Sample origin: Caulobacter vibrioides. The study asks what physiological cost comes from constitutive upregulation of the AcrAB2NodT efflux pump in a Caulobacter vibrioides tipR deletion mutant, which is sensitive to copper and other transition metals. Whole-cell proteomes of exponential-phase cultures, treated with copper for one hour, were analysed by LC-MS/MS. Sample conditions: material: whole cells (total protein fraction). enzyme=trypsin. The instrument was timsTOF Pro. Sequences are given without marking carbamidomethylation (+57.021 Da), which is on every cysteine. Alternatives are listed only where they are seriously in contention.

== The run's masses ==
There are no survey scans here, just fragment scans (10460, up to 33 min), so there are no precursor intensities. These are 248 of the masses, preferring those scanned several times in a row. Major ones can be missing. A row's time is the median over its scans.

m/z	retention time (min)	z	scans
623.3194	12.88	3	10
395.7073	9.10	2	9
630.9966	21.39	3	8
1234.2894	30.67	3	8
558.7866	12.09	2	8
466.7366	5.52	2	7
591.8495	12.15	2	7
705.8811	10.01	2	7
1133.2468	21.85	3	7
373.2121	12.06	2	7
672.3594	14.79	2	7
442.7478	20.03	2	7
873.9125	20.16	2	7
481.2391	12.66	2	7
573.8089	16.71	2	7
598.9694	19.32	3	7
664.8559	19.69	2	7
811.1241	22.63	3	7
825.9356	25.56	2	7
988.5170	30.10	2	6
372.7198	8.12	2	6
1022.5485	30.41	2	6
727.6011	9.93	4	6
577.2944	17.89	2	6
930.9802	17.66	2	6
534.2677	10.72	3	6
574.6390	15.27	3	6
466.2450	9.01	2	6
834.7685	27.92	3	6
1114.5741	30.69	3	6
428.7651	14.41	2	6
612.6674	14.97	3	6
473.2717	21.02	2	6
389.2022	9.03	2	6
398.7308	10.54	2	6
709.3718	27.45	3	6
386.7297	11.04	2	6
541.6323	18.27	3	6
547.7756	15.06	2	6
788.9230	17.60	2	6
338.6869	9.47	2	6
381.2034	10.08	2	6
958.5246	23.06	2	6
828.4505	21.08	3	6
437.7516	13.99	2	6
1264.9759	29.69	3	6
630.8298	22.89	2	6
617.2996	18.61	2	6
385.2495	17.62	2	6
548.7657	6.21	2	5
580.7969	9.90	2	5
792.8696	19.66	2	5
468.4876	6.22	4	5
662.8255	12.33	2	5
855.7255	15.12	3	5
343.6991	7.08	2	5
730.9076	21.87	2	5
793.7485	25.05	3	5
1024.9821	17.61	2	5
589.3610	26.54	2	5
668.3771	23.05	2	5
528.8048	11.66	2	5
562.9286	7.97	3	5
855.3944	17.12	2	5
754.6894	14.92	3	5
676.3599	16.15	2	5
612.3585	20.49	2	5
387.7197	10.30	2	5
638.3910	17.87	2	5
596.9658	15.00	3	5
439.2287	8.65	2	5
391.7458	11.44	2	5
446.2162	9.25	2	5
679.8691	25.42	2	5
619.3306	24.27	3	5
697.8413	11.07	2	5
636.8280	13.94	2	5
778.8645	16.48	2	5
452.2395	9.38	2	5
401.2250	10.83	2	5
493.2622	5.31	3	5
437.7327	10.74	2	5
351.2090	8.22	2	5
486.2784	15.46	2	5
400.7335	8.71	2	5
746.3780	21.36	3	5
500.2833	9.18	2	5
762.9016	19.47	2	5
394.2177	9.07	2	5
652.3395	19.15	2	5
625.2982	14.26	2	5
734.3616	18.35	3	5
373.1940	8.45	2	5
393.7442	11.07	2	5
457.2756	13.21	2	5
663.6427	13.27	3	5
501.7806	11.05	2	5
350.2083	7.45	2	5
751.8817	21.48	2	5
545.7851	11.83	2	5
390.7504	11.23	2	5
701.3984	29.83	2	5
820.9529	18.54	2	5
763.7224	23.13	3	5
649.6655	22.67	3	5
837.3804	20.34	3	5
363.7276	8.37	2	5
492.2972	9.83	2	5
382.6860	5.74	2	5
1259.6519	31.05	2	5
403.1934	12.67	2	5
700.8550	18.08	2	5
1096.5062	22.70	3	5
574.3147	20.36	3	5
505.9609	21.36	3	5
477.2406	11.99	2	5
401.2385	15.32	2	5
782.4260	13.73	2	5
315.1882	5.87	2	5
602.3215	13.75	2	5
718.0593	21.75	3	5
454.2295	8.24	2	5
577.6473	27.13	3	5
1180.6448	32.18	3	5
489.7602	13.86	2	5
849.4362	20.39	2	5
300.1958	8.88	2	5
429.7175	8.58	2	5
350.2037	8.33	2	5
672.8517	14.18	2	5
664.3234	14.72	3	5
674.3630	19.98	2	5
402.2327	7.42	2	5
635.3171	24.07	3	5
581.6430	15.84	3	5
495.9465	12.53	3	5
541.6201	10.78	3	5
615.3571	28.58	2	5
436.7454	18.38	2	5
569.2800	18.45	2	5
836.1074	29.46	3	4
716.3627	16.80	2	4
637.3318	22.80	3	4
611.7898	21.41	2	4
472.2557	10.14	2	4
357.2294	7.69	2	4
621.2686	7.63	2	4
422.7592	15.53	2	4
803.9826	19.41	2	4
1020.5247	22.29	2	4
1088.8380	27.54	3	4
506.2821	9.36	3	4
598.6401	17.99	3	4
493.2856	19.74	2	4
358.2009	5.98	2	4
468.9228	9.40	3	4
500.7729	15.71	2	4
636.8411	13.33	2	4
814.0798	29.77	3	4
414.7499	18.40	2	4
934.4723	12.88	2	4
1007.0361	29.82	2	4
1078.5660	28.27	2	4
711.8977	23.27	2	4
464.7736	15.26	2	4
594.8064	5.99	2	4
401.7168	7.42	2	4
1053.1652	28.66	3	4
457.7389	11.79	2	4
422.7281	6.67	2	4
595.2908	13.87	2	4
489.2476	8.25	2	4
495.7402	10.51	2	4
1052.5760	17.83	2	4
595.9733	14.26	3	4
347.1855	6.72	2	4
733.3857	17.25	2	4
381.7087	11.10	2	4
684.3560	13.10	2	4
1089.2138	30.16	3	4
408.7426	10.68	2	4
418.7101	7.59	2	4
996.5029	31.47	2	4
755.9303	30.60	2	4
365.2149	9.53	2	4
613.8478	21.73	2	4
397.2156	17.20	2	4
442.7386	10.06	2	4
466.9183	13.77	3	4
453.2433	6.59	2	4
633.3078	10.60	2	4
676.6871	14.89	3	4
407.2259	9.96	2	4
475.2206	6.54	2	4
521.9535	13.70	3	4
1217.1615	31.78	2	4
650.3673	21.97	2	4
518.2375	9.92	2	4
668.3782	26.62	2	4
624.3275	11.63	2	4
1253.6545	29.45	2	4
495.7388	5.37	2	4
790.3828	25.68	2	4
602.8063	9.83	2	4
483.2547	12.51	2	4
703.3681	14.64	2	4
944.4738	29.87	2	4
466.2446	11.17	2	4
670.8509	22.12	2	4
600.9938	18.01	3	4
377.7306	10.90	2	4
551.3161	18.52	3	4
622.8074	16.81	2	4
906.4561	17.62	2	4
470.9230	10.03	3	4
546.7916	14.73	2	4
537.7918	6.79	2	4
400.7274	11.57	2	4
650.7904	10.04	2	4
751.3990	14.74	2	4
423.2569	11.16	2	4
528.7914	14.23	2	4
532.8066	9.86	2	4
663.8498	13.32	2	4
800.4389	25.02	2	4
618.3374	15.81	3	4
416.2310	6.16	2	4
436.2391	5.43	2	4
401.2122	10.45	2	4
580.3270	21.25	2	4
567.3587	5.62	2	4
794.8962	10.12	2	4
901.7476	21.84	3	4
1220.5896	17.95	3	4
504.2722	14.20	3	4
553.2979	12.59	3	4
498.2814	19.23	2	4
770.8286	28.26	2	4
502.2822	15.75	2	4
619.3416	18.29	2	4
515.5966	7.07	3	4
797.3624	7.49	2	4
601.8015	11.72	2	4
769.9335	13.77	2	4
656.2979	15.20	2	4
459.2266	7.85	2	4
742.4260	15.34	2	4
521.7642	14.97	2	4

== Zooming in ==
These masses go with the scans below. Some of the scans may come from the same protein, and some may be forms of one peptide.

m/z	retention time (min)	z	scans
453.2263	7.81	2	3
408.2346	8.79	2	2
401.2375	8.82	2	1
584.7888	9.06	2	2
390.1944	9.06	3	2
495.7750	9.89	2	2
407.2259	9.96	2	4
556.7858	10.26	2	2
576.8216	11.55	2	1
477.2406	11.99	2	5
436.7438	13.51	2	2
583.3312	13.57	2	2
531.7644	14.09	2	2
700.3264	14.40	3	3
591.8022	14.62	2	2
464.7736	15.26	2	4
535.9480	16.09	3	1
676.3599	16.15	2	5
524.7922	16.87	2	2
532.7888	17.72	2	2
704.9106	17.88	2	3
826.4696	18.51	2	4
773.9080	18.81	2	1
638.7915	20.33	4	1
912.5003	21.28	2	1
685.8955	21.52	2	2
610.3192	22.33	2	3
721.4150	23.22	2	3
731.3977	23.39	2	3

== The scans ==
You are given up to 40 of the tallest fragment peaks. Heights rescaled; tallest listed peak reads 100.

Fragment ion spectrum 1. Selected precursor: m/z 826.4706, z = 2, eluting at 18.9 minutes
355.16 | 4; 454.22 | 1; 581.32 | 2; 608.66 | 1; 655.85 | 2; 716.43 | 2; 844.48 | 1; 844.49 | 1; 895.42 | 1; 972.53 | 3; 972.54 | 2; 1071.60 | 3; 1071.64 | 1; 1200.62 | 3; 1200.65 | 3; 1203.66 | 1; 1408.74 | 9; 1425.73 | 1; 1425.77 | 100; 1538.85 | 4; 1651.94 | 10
Putative IDs:
1. LLPQEVQQQGLTVAK (confident)
Source protein: Efflux pump membrane transporter (CC_0807, Q9AA04)
Peak assignments: 716.43 y7; 844.49 y8; 972.54 y9; 1071.60 y10; 1200.65 y11; 1425.77 y13; 1538.85 y14; 581.32 b5; 655.85 y12-H2O++; 1408.74 y13-NH3; 1651.94 prec; 355.16 internal PQE

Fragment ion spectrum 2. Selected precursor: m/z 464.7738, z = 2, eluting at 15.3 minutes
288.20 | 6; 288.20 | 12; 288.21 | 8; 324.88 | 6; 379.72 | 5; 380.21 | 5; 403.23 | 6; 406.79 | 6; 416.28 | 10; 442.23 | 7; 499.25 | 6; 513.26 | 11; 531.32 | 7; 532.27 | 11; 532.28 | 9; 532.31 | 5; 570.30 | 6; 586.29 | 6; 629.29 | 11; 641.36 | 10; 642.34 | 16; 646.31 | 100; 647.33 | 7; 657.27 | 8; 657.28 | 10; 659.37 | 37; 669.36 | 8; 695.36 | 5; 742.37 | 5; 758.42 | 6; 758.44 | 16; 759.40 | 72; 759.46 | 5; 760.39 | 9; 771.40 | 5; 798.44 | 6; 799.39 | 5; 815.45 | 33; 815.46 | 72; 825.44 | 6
Putative IDs:
1. LGVQDVVAK (confident)
Source protein: Small ribosomal subunit protein uS5 (rpsE, Q9A8T6)
Peak assignments: 416.28 y4; 531.32 y5; 659.37 y6; 758.44 y7; 379.72 y7++; 815.46 y8; 513.26 b5; 641.36 y6-H2O; 642.34 y6-NH3; 798.44 y8-NH3; 442.23 internal VQDV

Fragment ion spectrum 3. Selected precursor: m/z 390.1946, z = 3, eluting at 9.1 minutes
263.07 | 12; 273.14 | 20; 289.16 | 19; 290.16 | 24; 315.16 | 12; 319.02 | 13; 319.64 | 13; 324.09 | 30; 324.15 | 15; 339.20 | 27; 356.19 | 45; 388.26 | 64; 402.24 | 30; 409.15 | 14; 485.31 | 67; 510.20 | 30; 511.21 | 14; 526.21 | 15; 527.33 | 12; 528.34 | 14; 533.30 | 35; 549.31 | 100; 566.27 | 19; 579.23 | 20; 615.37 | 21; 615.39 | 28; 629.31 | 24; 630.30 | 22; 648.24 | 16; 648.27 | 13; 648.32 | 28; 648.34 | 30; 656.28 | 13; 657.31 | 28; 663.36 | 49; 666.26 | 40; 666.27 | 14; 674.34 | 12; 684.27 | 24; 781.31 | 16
Putative IDs:
1. AWHDSSPAIGK (fairly confident)
Source protein: Alkyl hydroperoxide reductase C (CA606_00590, A0A290MGM5)
Peak assignments: 388.26 y4; 485.31 y5; 510.20 b4; 684.27 b6; 781.31 b7; 579.23 b5-H2O; 666.27 b6-H2O; 656.28 a6; 339.20 internal PAIG

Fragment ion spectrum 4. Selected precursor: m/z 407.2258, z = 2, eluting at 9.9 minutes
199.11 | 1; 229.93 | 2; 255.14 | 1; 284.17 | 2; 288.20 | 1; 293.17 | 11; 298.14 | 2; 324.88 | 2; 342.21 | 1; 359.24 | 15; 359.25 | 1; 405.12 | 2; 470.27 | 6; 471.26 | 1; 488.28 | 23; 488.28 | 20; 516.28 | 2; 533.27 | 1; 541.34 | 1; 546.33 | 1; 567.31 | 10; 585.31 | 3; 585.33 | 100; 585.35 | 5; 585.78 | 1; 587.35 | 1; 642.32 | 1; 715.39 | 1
Putative IDs:
1. EVPEAIR (confident)
Source protein: Small ribosomal subunit protein uS5 (rpsE, Q9A8T6)
Peak assignments: 288.20 y2; 359.24 y3; 488.28 y4; 585.33 y5; 293.17 y5++; 342.21 y3-NH3; 470.27 y4-H2O; 471.26 y4-NH3; 284.17 y5-H2O++; 298.14 internal PEA

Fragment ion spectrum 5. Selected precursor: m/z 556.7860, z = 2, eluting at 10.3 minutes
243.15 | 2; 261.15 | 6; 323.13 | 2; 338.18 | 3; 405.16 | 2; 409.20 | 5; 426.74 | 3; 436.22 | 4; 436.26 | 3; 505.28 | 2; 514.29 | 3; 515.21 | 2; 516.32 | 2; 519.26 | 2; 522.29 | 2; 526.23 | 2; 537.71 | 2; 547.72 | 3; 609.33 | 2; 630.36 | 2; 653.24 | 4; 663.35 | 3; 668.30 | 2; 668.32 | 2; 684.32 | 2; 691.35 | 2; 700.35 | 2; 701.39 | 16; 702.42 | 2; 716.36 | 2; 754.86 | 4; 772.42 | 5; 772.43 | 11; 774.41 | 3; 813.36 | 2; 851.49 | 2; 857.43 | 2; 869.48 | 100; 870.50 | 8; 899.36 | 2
Putative IDs:
1. DGAPAANAIAGGK (confident)
Source protein: Glutathione hydrolase proenzyme (CC_0531, Q9AAR5)
Peak assignments: 261.15 y3; 516.32 y6; 630.36 y7; 701.39 y8; 772.43 y9; 869.48 y10; 668.30 b8; 426.74 y10-NH3++; 323.13 b4-H2O

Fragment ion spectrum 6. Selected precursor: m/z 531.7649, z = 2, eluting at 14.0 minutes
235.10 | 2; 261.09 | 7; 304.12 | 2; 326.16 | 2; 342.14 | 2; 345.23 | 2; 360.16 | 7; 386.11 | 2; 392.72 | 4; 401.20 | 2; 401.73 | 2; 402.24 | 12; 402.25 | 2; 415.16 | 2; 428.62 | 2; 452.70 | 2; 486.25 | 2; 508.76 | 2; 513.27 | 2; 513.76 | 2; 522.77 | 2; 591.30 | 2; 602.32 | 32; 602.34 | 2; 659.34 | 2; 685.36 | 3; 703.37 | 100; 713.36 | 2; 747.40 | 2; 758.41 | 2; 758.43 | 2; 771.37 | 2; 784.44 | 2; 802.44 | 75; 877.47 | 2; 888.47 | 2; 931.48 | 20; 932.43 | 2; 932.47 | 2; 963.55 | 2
Putative IDs:
1. MEVTAEGIGR (confident)
Source protein: Alkyl hydroperoxide reductase C (CA606_00590, A0A290MGM5)
Peak assignments: 345.23 y3; 402.24 y4; 602.32 y6; 703.37 y7; 802.44 y8; 931.48 y9; 261.09 b2; 360.16 b3; 513.27 y5-H2O; 685.36 y7-H2O

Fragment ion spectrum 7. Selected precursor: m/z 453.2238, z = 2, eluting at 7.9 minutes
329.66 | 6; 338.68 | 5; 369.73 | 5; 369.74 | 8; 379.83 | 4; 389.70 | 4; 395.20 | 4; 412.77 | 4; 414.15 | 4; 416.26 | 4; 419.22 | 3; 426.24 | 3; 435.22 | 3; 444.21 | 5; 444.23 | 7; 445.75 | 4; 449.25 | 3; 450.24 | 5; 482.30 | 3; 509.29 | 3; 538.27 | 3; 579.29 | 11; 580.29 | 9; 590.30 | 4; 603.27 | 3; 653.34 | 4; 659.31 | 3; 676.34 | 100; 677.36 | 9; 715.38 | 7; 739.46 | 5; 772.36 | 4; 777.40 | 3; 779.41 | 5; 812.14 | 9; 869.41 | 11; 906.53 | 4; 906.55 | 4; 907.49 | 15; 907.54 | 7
Putative IDs:
1. QTPEQFR (fairly confident)
Source protein: Efflux pump membrane transporter (CC_0807, Q9AA04)
Peak assignments: 450.24 y3; 579.29 y4; 676.34 y5; 338.68 y5++; 777.40 y6; 659.31 y5-NH3; 444.23 prec-H2O++

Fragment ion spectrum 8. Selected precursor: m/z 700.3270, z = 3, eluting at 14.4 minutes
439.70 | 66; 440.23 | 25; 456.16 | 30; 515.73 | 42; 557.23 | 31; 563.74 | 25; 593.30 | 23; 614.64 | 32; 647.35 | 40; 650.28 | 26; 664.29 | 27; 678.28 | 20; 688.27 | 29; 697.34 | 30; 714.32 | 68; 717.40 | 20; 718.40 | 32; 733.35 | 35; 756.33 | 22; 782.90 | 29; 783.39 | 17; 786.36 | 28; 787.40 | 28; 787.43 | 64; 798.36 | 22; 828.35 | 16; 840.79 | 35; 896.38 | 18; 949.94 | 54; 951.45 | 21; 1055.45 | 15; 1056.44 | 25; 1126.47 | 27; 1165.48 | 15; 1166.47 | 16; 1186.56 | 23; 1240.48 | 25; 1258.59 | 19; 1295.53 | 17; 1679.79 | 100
Putative IDs:
1. EAGYDVAHAPDGEAGLAEAQK (fairly confident)
Source protein: DNA-binding response regulator (B7Z12_17495, A0A258CWK8)
Peak assignments: 787.43 y8; 593.30 y12++; 697.34 y14++; 949.94 y19++; 1126.47 b11; 563.74 b11++; 896.38 b9-H2O; 1165.48 b12-H2O; 1166.47 b12-H2O 13C

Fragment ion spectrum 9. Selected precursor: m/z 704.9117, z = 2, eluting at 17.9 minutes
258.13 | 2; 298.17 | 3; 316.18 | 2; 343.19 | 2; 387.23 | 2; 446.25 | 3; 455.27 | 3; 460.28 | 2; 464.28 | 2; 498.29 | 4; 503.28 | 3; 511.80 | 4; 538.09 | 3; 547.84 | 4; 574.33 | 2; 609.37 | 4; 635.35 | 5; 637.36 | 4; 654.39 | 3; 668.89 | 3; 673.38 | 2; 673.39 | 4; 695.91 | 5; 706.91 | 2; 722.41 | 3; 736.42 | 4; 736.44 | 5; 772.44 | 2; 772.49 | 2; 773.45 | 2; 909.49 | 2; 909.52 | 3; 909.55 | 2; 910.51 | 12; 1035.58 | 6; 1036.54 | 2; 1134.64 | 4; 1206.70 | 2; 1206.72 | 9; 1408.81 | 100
Putative IDs:
1. TTLALHVVAEVQK (confident)
Source protein: Protein RecA (recA, Q9A9A7)
Peak assignments: 503.28 y4; 574.33 y5; 673.39 y6; 909.52 y8; 455.27 y8++; 511.80 y9++; 1206.72 y11; 654.39 y12++; 316.18 b3; 387.23 b4; 637.36 b6; 736.44 b7; 1035.58 b10; 1134.64 b11; 446.25 y8-H2O++; 298.17 b3-H2O; 695.91 prec-H2O++; 1408.81 prec

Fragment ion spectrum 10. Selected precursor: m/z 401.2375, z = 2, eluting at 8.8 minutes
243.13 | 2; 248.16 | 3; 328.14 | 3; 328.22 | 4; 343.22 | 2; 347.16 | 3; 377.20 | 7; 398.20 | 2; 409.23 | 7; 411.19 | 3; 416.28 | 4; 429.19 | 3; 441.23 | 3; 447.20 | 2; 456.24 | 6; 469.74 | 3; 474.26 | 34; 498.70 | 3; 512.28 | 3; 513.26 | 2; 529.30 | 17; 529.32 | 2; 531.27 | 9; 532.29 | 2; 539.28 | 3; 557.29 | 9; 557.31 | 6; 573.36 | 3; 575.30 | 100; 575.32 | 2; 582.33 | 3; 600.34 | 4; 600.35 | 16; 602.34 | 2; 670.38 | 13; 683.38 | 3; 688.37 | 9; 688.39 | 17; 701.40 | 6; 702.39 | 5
Putative IDs:
1. IITPETK (confident)
Source protein: Ketol-acid reductoisomerase (NADP(+)) (ilvC, Q9A6H4)
Peak assignments: 248.16 y2; 377.20 y3; 474.26 y4; 575.30 y5; 688.39 y6; 328.22 b3; 456.24 y4-H2O; 557.29 y5-H2O; 670.38 y6-H2O; 429.19 internal TPET; 441.23 internal ITPE

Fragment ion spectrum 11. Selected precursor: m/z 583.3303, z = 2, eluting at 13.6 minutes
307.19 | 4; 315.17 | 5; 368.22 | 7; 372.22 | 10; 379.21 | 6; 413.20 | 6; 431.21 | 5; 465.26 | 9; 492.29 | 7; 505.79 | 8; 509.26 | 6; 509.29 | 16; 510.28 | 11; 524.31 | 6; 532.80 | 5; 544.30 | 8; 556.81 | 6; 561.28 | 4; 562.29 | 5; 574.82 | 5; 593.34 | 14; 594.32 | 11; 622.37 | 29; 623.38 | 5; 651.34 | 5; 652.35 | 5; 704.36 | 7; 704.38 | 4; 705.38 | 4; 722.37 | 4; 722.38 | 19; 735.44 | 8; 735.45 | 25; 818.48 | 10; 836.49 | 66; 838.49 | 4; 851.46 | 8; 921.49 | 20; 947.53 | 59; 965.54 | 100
Putative IDs:
1. TVETILHGAPK (tentative)
2. TVETLLHGAPK (tentative)
I/L variants: identical fragment masses.
Source protein: FAA hydrolase family protein (CA606_02285, A0A290MGR4)
Peak assignments (top candidate): 372.22 y4; 509.29 y5; 622.37 y6; 735.45 y7; 836.49 y8; 965.54 y9; 532.80 y10++; 431.21 b4; 544.30 b5; 851.46 b8; 510.28 b10++; 818.48 y8-H2O; 947.53 y9-H2O; 413.20 b4-H2O; 574.82 prec-NH3++; 379.21 internal LHGA

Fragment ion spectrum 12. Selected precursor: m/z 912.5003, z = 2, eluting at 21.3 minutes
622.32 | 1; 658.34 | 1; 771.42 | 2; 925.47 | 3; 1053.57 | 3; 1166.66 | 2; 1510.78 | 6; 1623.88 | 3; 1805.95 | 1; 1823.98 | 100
Putative IDs:
1. SLINTEIKPFTAQAYK (fairly confident)
Source protein: Alkyl hydroperoxide reductase C (CA606_00590, A0A290MGM5)
Peak assignments: 925.47 y8; 1053.57 y9; 1166.66 y10; 1510.78 y13; 1623.88 y14; 658.34 b6; 771.42 b7; 1823.98 prec

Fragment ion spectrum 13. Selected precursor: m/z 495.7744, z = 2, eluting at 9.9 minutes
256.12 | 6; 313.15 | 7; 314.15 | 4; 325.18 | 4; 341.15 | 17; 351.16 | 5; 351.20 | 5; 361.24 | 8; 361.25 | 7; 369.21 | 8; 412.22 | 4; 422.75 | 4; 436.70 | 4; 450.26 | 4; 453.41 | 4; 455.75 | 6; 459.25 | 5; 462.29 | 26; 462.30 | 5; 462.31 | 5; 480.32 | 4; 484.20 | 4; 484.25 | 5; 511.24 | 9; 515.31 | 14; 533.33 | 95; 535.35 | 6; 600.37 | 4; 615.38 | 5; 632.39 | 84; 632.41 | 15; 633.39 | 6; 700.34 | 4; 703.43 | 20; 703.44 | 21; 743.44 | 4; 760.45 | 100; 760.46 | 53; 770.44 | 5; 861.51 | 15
Putative IDs:
1. ETGAVATTLK (confident)
Source protein: DNA-binding response regulator (B7Z12_17495, A0A258CWK8)
Peak assignments: 361.24 y3; 462.29 y4; 533.33 y5; 632.39 y6; 703.44 y7; 760.46 y8; 861.51 y9; 515.31 y5-H2O; 615.38 y6-NH3; 743.44 y8-NH3; 341.15 b4-H2O; 511.24 b6-H2O

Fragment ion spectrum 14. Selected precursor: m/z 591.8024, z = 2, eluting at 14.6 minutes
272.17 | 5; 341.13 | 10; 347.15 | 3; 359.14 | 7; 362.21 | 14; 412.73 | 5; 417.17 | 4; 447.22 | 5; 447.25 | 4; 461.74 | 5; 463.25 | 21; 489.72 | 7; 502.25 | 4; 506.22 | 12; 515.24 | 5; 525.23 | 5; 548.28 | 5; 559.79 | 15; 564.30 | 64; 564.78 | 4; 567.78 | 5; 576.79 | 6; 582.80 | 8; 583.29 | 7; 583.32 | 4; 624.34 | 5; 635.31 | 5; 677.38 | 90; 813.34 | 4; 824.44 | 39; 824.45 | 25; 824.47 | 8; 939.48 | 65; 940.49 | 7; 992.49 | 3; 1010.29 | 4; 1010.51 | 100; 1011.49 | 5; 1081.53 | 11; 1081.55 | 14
Putative IDs:
1. TAADFITTGSAK (confident)
Source protein: 3-oxoacyl-(Acyl-carrier-protein) synthase III, putative (CC_1442, Q9A8B2)
Peak assignments: 463.25 y5; 564.30 y6; 677.38 y7; 824.45 y8; 412.73 y8++; 939.48 y9; 1010.51 y10; 1081.55 y11; 506.22 b5; 582.80 prec-H2O++; 583.29 prec-NH3++; 347.15 internal TTGS; 362.21 internal FIT; 447.22 internal ADFI

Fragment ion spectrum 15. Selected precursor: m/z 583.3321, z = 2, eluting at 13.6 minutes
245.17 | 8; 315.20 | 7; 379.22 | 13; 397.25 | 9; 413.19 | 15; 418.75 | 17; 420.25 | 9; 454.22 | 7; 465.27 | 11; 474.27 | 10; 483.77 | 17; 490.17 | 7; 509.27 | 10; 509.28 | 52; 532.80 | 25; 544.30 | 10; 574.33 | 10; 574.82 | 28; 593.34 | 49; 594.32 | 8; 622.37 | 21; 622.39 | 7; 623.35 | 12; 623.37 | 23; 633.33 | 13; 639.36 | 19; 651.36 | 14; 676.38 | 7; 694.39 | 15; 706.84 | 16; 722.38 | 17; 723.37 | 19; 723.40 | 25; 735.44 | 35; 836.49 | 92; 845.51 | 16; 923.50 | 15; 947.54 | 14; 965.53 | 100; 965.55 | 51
Putative IDs:
1. TVETILHGAPK (tentative)
2. TVETLLHGAPK (tentative)
I/L variants: identical fragment masses.
Source protein: FAA hydrolase family protein (CA606_02285, A0A290MGR4)
Peak assignments (top candidate): 315.20 y3; 509.28 y5; 622.37 y6; 735.44 y7; 836.49 y8; 418.75 y8++; 965.55 y9; 532.80 y10++; 544.30 b5; 947.54 y9-H2O; 474.27 y9-H2O++; 413.19 b4-H2O; 639.36 b6-H2O; 574.33 prec-H2O++; 574.82 prec-NH3++

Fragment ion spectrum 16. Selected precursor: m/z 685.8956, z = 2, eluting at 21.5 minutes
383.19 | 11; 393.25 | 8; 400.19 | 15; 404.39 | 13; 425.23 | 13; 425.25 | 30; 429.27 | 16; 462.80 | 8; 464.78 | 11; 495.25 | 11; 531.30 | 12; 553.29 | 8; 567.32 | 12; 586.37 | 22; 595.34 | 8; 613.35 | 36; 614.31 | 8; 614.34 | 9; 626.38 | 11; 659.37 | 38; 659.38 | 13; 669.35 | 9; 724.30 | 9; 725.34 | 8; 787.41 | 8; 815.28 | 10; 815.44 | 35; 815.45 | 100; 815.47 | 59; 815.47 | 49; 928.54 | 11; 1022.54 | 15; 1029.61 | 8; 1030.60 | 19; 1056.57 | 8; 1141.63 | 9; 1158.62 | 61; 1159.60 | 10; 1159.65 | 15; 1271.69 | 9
Against scan 2, the neutral mass is about 442.24 Da heavier. Recurring here: that scan's y5, y6 and y8.
Putative IDs:
1. VLETLGVQDVVAK (confident)
Source protein: Small ribosomal subunit protein uS5 (rpsE, Q9A8T6)
Peak assignments: 531.30 y5; 659.37 y6; 815.47 y8; 928.54 y9; 464.78 y9++; 1029.61 y10; 1158.62 y11; 1271.69 y12; 613.35 b6; 1141.63 y11-NH3; 425.23 b4-H2O; 595.34 b6-H2O

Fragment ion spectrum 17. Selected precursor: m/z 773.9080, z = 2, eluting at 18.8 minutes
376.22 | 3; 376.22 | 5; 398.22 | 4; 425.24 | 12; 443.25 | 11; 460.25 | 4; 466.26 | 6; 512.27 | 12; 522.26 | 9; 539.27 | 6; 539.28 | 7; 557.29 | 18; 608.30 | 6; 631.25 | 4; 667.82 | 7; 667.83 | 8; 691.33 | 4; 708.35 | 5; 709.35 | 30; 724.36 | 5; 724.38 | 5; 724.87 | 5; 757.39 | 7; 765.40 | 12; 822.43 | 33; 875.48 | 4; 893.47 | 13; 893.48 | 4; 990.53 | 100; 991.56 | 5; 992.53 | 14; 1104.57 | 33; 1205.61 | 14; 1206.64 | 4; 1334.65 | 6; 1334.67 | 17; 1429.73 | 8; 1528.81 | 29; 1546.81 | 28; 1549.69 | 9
Putative IDs:
1. VLETNPALTTMTGAK (confident)
Source protein: histidine kinase (cckA, Q9X688)
Peak assignments: 376.22 y4; 608.30 y6; 709.35 y7; 822.43 y8; 893.48 y9; 990.53 y10; 1104.57 y11; 1205.61 y12; 1334.67 y13; 667.83 y13++; 724.38 y14++; 443.25 b4; 557.29 b5; 875.48 y9-H2O; 1429.73 y14-H2O; 425.24 b4-H2O; 539.28 b5-H2O; 708.35 b7-NH3; 765.40 prec-NH3++; 1546.81 prec; 724.87 y14++ 13C

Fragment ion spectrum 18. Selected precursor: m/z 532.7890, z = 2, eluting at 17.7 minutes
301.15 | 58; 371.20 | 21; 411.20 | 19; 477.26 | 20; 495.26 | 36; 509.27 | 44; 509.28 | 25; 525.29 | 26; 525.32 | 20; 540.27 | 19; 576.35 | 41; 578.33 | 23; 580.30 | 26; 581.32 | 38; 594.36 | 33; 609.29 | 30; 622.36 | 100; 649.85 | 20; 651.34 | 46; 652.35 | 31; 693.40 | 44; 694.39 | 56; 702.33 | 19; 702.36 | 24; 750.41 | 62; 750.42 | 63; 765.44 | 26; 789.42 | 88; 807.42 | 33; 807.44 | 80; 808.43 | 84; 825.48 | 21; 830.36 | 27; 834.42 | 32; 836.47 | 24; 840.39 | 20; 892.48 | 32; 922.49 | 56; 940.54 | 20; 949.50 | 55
Putative IDs:
1. AAPPGTGVIAGGP (confident)
Source protein: Small ribosomal subunit protein uS5 (rpsE, Q9A8T6)
Peak assignments: 301.15 y4; 922.49 y11; 495.26 b6; 651.34 b8; 892.48 b11; 949.50 b12; 807.44 y10-H2O; 509.27 internal PPGTGV

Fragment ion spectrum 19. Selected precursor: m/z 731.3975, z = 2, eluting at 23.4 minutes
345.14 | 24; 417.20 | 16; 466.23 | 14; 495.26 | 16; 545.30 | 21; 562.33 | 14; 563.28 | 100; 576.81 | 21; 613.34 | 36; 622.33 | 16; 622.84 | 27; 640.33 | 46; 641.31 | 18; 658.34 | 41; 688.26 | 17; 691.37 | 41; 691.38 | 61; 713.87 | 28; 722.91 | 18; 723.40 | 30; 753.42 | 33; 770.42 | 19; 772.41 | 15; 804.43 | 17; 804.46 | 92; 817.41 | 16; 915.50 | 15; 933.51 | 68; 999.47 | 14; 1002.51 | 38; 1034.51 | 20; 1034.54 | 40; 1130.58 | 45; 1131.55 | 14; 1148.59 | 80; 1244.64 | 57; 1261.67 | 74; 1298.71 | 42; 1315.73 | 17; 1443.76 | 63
Against scan 12, the neutral mass is about 362.21 Da lighter. Recurring here: scan 12's b6. Shifted by that mass: that scan's y8 to 563.28 (y5 here), y9 to 691.38 (y6 here), y10 to 804.46 (y7 here), y13 to 1148.59 (y10 here), y14 to 1261.67 (y11 here).
Putative IDs:
1. SLINTEIKPFTAQ (confident)
Source protein: Alkyl hydroperoxide reductase C (CA606_00590, A0A290MGM5)
Peak assignments: 466.23 y4; 563.28 y5; 691.38 y6; 804.46 y7; 933.51 y8; 1034.54 y9; 1148.59 y10; 1261.67 y11; 658.34 b6; 622.84 b11++; 1315.73 b12; 915.50 y8-H2O; 1130.58 y10-H2O; 1131.55 y10-NH3; 1244.64 y11-NH3; 622.33 y11-H2O++; 640.33 b6-H2O; 641.31 b6-NH3; 753.42 b7-H2O; 1298.71 b12-NH3

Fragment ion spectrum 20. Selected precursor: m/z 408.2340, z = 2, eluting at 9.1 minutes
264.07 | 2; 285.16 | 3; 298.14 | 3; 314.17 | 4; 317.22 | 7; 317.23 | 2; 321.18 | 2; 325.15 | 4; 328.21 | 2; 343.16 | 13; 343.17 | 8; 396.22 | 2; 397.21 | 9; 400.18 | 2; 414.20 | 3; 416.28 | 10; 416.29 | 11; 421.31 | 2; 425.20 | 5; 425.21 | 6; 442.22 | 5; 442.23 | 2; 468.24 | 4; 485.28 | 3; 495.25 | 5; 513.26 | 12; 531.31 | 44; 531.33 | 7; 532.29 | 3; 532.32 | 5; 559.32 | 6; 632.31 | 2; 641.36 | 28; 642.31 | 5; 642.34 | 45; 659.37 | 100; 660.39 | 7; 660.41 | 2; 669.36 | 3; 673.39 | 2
Compared with scan 2, this peptide measures about 113.08 Da lighter. The peaks in common include scan 2's y4, y5 and y6. Shifted by that mass: that scan's b5 to 400.18 (b4 here).
Putative IDs:
1. GVQDVVAK (confident)
Source protein: Small ribosomal subunit protein uS5 (rpsE, Q9A8T6)
Peak assignments: 317.22 y3; 416.29 y4; 531.31 y5; 659.37 y6; 285.16 b3; 400.18 b4; 669.36 b7; 641.36 y6-H2O; 642.34 y6-NH3; 321.18 y6-H2O++; 314.17 internal DVV; 343.16 internal VQD

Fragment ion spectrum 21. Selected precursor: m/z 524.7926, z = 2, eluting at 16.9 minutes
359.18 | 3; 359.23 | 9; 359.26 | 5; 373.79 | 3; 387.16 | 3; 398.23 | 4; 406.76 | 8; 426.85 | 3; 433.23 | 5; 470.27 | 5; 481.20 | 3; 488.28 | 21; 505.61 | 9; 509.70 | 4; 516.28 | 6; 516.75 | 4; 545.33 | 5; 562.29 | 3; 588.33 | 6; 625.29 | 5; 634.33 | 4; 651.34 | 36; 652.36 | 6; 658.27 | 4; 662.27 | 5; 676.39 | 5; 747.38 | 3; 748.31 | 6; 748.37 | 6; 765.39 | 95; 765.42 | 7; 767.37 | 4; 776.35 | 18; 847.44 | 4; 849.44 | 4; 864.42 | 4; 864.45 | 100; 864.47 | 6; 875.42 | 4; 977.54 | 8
Putative IDs: none found

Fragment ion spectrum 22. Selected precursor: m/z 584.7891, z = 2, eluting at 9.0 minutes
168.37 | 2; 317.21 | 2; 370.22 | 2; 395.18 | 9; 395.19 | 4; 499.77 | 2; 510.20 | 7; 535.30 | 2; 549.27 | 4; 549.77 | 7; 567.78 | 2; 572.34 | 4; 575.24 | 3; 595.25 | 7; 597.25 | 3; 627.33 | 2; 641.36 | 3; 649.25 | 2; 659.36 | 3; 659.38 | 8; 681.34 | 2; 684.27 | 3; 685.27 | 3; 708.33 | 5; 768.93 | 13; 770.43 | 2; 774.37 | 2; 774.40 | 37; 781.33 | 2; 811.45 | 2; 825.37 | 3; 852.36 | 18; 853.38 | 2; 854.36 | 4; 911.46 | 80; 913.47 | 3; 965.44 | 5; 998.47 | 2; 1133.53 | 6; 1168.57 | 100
Same neutral mass as scan 3, at another charge and at about the same time. The peaks in common include scan 3's b4, b6 and b7.
Putative IDs:
1. AWHDSSPAIGK (confident)
Source protein: Alkyl hydroperoxide reductase C (CA606_00590, A0A290MGM5)
Peak assignments: 317.21 y3; 572.34 y6; 659.38 y7; 774.40 y8; 911.46 y9; 549.27 y10++; 395.19 b3; 510.20 b4; 597.25 b5; 684.27 b6; 781.33 b7; 852.36 b8; 965.44 b9; 641.36 y7-H2O; 1168.57 prec

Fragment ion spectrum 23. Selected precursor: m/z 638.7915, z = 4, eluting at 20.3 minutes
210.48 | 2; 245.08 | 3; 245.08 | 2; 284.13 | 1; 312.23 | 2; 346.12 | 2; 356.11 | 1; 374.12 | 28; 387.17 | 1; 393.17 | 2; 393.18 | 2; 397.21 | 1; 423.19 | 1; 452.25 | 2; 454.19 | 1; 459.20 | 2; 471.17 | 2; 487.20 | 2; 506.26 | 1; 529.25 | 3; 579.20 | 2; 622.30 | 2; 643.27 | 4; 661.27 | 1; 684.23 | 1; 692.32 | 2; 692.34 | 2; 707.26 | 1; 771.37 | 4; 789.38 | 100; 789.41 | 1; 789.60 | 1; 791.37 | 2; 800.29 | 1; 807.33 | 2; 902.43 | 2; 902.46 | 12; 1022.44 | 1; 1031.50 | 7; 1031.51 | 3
Putative IDs: unknown
Several fragments fit a peptide of similar m/z: DEEIPADLMDK (2+, m/z 638.29): 245.08 b2; 374.12 b3; 393.18 y3; 506.26 y4; 789.38 y7; 902.46 y8; 1031.51 y9

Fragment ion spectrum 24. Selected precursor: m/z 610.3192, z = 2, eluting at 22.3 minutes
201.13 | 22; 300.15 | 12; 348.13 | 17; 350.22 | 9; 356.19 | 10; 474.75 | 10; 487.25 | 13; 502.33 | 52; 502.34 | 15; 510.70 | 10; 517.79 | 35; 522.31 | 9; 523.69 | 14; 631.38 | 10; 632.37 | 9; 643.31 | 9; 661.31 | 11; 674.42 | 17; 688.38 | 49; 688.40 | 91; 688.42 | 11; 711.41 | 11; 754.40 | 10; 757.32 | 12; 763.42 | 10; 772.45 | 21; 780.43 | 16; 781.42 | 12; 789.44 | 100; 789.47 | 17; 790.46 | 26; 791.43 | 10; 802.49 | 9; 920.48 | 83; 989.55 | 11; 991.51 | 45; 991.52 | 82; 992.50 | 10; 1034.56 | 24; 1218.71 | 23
Putative IDs:
1. DIAMTGEITLR (confident)
Source protein: Lon protease (lon, P0CAW0)
Peak assignments: 502.33 y4; 631.38 y5; 688.40 y6; 789.44 y7; 920.48 y8; 991.52 y9; 300.15 b3; 487.25 y9-H2O++

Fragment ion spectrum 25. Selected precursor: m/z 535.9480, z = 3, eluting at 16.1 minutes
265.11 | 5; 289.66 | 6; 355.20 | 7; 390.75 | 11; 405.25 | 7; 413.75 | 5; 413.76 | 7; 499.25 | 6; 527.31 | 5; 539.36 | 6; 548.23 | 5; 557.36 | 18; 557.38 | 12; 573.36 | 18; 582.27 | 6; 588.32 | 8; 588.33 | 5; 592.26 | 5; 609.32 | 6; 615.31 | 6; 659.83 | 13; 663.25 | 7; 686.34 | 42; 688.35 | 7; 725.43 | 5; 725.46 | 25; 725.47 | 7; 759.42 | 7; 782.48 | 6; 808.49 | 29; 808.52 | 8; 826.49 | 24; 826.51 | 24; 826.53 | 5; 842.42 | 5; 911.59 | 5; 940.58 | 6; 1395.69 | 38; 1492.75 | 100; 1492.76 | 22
Putative IDs:
1. IPGYTEDEKLEIAK (fairly confident)
Source protein: Lon protease (lon, P0CAW0)
Peak assignments: 573.36 y5; 588.32 y10++; 1395.69 y12; 1492.75 y13; 686.34 b12-NH3++

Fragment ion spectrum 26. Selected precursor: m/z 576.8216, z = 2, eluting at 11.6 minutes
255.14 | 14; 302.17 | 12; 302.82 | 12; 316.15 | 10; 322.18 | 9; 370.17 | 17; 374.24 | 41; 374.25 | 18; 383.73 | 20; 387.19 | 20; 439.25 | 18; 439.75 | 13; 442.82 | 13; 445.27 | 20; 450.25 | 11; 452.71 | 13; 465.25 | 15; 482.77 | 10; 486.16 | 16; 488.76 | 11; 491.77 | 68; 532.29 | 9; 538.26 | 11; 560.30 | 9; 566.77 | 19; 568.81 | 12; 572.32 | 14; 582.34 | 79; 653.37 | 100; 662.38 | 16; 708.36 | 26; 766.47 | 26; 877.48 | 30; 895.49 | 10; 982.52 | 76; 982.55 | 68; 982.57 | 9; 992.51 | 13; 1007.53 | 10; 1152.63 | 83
Putative IDs:
1. AVSELAHAVGAK (confident)
Source protein: O-succinylhomoserine sulfhydrylase (metZ, A0A290MU34)
Peak assignments: 374.24 y4; 445.27 y5; 582.34 y6; 653.37 y7; 766.47 y8; 383.73 y8++; 895.49 y9; 982.52 y10; 491.77 y10++; 387.19 b4; 708.36 b7; 439.75 b9++; 877.48 y9-H2O; 439.25 y9-H2O++; 482.77 y10-H2O++; 532.29 y11-H2O++

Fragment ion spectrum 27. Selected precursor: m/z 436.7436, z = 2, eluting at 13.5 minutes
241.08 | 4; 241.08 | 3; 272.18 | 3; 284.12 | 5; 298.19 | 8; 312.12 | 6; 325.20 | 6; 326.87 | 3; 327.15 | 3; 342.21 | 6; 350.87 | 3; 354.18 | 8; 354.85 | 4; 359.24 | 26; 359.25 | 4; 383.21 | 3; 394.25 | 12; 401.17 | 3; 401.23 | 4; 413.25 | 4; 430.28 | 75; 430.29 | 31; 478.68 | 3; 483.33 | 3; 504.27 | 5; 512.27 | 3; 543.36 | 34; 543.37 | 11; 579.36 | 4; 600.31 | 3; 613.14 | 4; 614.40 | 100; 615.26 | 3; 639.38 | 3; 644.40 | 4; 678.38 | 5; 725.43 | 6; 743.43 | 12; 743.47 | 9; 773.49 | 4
Putative IDs:
1. EEALAAIR (confident)
Source protein: FAA hydrolase family protein (CA606_02285, A0A290MGR4)
Peak assignments: 359.24 y3; 430.28 y4; 543.36 y5; 614.40 y6; 743.43 y7; 342.21 y3-NH3; 413.25 y4-NH3; 725.43 y7-H2O; 241.08 b2-H2O; 312.12 b3-H2O

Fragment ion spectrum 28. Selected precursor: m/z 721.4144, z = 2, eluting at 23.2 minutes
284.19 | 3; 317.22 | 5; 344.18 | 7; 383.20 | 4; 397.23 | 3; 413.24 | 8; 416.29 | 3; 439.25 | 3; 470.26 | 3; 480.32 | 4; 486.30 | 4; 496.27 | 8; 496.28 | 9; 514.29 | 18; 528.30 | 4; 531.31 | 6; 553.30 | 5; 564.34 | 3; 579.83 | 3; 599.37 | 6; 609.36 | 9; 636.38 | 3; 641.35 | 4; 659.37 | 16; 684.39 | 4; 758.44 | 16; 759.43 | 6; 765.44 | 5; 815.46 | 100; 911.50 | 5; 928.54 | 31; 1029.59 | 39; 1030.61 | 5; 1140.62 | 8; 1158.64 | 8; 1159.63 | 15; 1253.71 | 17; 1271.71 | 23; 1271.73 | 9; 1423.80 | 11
Compared with scan 16, the neutral mass is about 71.04 Da heavier. The peaks in common include that scan's y5, y6, y8, y9, y11 and y12. Shifted by that mass: that scan's b6 to 684.39 (b7 here).
Putative IDs:
1. AVLETLGVQDVVAK (confident)
Source protein: Small ribosomal subunit protein uS5 (rpsE, Q9A8T6)
Peak assignments: 317.22 y3; 416.29 y4; 531.31 y5; 659.37 y6; 758.44 y7; 815.46 y8; 928.54 y9; 1029.59 y10; 1158.64 y11; 579.83 y11++; 1271.71 y12; 636.38 y12++; 413.24 b4; 514.29 b5; 684.39 b7; 911.50 b9; 641.35 y6-H2O; 1140.62 y11-H2O; 1253.71 y12-H2O; 496.28 b5-H2O; 609.36 b6-H2O; 765.44 b8-H2O; 344.18 internal LET

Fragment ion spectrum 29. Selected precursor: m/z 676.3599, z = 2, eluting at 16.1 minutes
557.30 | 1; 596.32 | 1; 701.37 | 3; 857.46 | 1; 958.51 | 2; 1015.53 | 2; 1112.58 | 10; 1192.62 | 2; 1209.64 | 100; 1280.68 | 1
Putative IDs:
1. AAPPGTGVIAGGPMR (confident)
Source protein: Small ribosomal subunit protein uS5 (rpsE, Q9A8T6)
Peak assignments: 701.37 y7; 857.46 y9; 958.51 y10; 1015.53 y11; 1112.58 y12; 1209.64 y13; 1280.68 y14; 1192.62 y13-NH3; 596.32 y13-H2O++

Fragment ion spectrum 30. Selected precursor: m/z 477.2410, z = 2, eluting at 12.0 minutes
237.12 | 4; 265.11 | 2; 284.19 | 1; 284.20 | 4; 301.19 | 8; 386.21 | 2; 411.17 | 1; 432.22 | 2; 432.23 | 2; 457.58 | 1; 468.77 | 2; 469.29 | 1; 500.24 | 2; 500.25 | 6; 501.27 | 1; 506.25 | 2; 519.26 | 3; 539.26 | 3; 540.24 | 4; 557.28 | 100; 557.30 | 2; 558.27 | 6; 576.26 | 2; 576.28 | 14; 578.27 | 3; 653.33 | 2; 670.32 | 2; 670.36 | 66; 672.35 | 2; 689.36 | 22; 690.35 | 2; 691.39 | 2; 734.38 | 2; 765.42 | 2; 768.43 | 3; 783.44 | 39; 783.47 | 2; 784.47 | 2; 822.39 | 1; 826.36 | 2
Putative IDs:
1. TYIGSMPGK (confident)
Source protein: Lon protease (lon, P0CAW0)
Peak assignments: 301.19 y3; 432.23 y4; 519.26 y5; 576.28 y6; 689.36 y7; 265.11 b2; 558.27 y6-H2O; 672.35 y7-NH3; 237.12 a2
Looks chimeric with: AVILGGGPNR (2+, m/z 477.28): 284.20 b3; 386.21 y3; 500.25 y5; 557.28 y6; 670.36 y7; 783.44 y8

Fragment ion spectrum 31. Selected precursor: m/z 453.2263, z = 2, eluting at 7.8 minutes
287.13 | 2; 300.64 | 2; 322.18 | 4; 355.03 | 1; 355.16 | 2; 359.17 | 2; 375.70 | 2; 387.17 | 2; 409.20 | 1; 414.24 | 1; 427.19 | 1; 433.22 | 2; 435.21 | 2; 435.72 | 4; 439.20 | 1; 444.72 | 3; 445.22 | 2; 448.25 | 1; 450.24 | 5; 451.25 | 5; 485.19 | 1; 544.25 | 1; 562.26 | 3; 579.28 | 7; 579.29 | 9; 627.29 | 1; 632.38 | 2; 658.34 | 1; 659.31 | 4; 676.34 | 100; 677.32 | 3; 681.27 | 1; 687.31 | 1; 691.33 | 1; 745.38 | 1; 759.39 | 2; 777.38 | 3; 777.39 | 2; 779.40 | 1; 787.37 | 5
Same precursor as scan 7 and at about the same time. Recurring here: scan 7's y3, y4, y5 and y6.
Putative IDs:
1. QTPEQFR (confident)
Source protein: Efflux pump membrane transporter (CC_0807, Q9AA04)
Peak assignments: 322.18 y2; 450.24 y3; 579.29 y4; 676.34 y5; 777.39 y6; 433.22 y3-NH3; 562.26 y4-NH3; 658.34 y5-H2O; 659.31 y5-NH3; 759.39 y6-H2O; 355.16 internal PEQ

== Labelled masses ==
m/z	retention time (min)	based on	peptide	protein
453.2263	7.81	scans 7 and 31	QTPEQFR	Efflux pump membrane transporter (Q9AA04)
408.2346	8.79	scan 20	GVQDVVAK	rpsE
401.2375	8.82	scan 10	IITPETK	ilvC
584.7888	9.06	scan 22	AWHDSSPAIGK	Alkyl hydroperoxide reductase C (A0A290MGM5)
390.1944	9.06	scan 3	AWHDSSPAIGK	Alkyl hydroperoxide reductase C (A0A290MGM5)
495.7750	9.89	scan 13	ETGAVATTLK	DNA-binding response regulator (A0A258CWK8)
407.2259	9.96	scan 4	EVPEAIR	rpsE
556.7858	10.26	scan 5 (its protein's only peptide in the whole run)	DGAPAANAIAGGK	Glutathione hydrolase proenzyme (Q9AAR5) (rests on one peptide)
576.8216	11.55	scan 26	AVSELAHAVGAK	metZ
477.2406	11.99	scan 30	TYIGSMPGK	lon
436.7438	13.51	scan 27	EEALAAIR	FAA hydrolase family protein (A0A290MGR4)
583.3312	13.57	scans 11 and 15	TVETILHGAPK (I or L uncertain)	FAA hydrolase family protein (A0A290MGR4)
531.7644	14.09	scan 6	MEVTAEGIGR	Alkyl hydroperoxide reductase C (A0A290MGM5)
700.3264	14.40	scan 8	EAGYDVAHAPDGEAGLAEAQK	DNA-binding response regulator (A0A258CWK8)
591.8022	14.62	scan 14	TAADFITTGSAK	3-oxoacyl-(Acyl-carrier-protein) synthase III, putative (Q9A8B2)
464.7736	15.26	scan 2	LGVQDVVAK	rpsE
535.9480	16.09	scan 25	IPGYTEDEKLEIAK	lon
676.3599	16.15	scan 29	AAPPGTGVIAGGPMR	rpsE
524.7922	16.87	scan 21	not assigned	-
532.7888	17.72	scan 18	AAPPGTGVIAGGP	rpsE
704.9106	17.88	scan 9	TTLALHVVAEVQK	recA
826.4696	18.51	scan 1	LLPQEVQQQGLTVAK	Efflux pump membrane transporter (Q9AA04)
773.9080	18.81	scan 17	VLETNPALTTMTGAK	cckA
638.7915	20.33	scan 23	not assigned	-
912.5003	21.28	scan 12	SLINTEIKPFTAQAYK	Alkyl hydroperoxide reductase C (A0A290MGM5)
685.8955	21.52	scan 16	VLETLGVQDVVAK	rpsE
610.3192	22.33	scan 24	DIAMTGEITLR	lon
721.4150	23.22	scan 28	AVLETLGVQDVVAK	rpsE
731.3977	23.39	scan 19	SLINTEIKPFTAQ	Alkyl hydroperoxide reductase C (A0A290MGM5)

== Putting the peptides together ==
- Scans 1, 7 and 31: 2 peptides of Efflux pump membrane transporter (CC_0807, Q9AA04). These scans cover residues 118-132 and 242-248 of its 1051 residues.
- Scans 2, 4, 16, 18, 20, 28 and 29: 7 peptides of Small ribosomal subunit protein uS5 (rpsE, Q9A8T6). These scans cover residues 75-81 and 119-147 of its 201 residues.
- Scans 3, 6, 12, 19 and 22: 4 peptides of Alkyl hydroperoxide reductase C (CA606_00590, A0A290MGM5). These scans cover residues 2-17, 81-91 and 134-143 of its 187 residues.
- Scans 8 and 13: 2 peptides of DNA-binding response regulator (B7Z12_17495, A0A258CWK8). These scans cover residues 22-42 and 120-129 of its 223 residues.
- Scans 11, 15 and 27: 2 peptides of FAA hydrolase family protein (CA606_02285, A0A290MGR4). These scans cover residues 155-162 and 292-302 of its 335 residues.
- Scans 24, 25 and 30: 3 peptides of Lon protease (lon, P0CAW0). These scans cover residues 393-401, 486-499 and 695-705 of its 799 residues.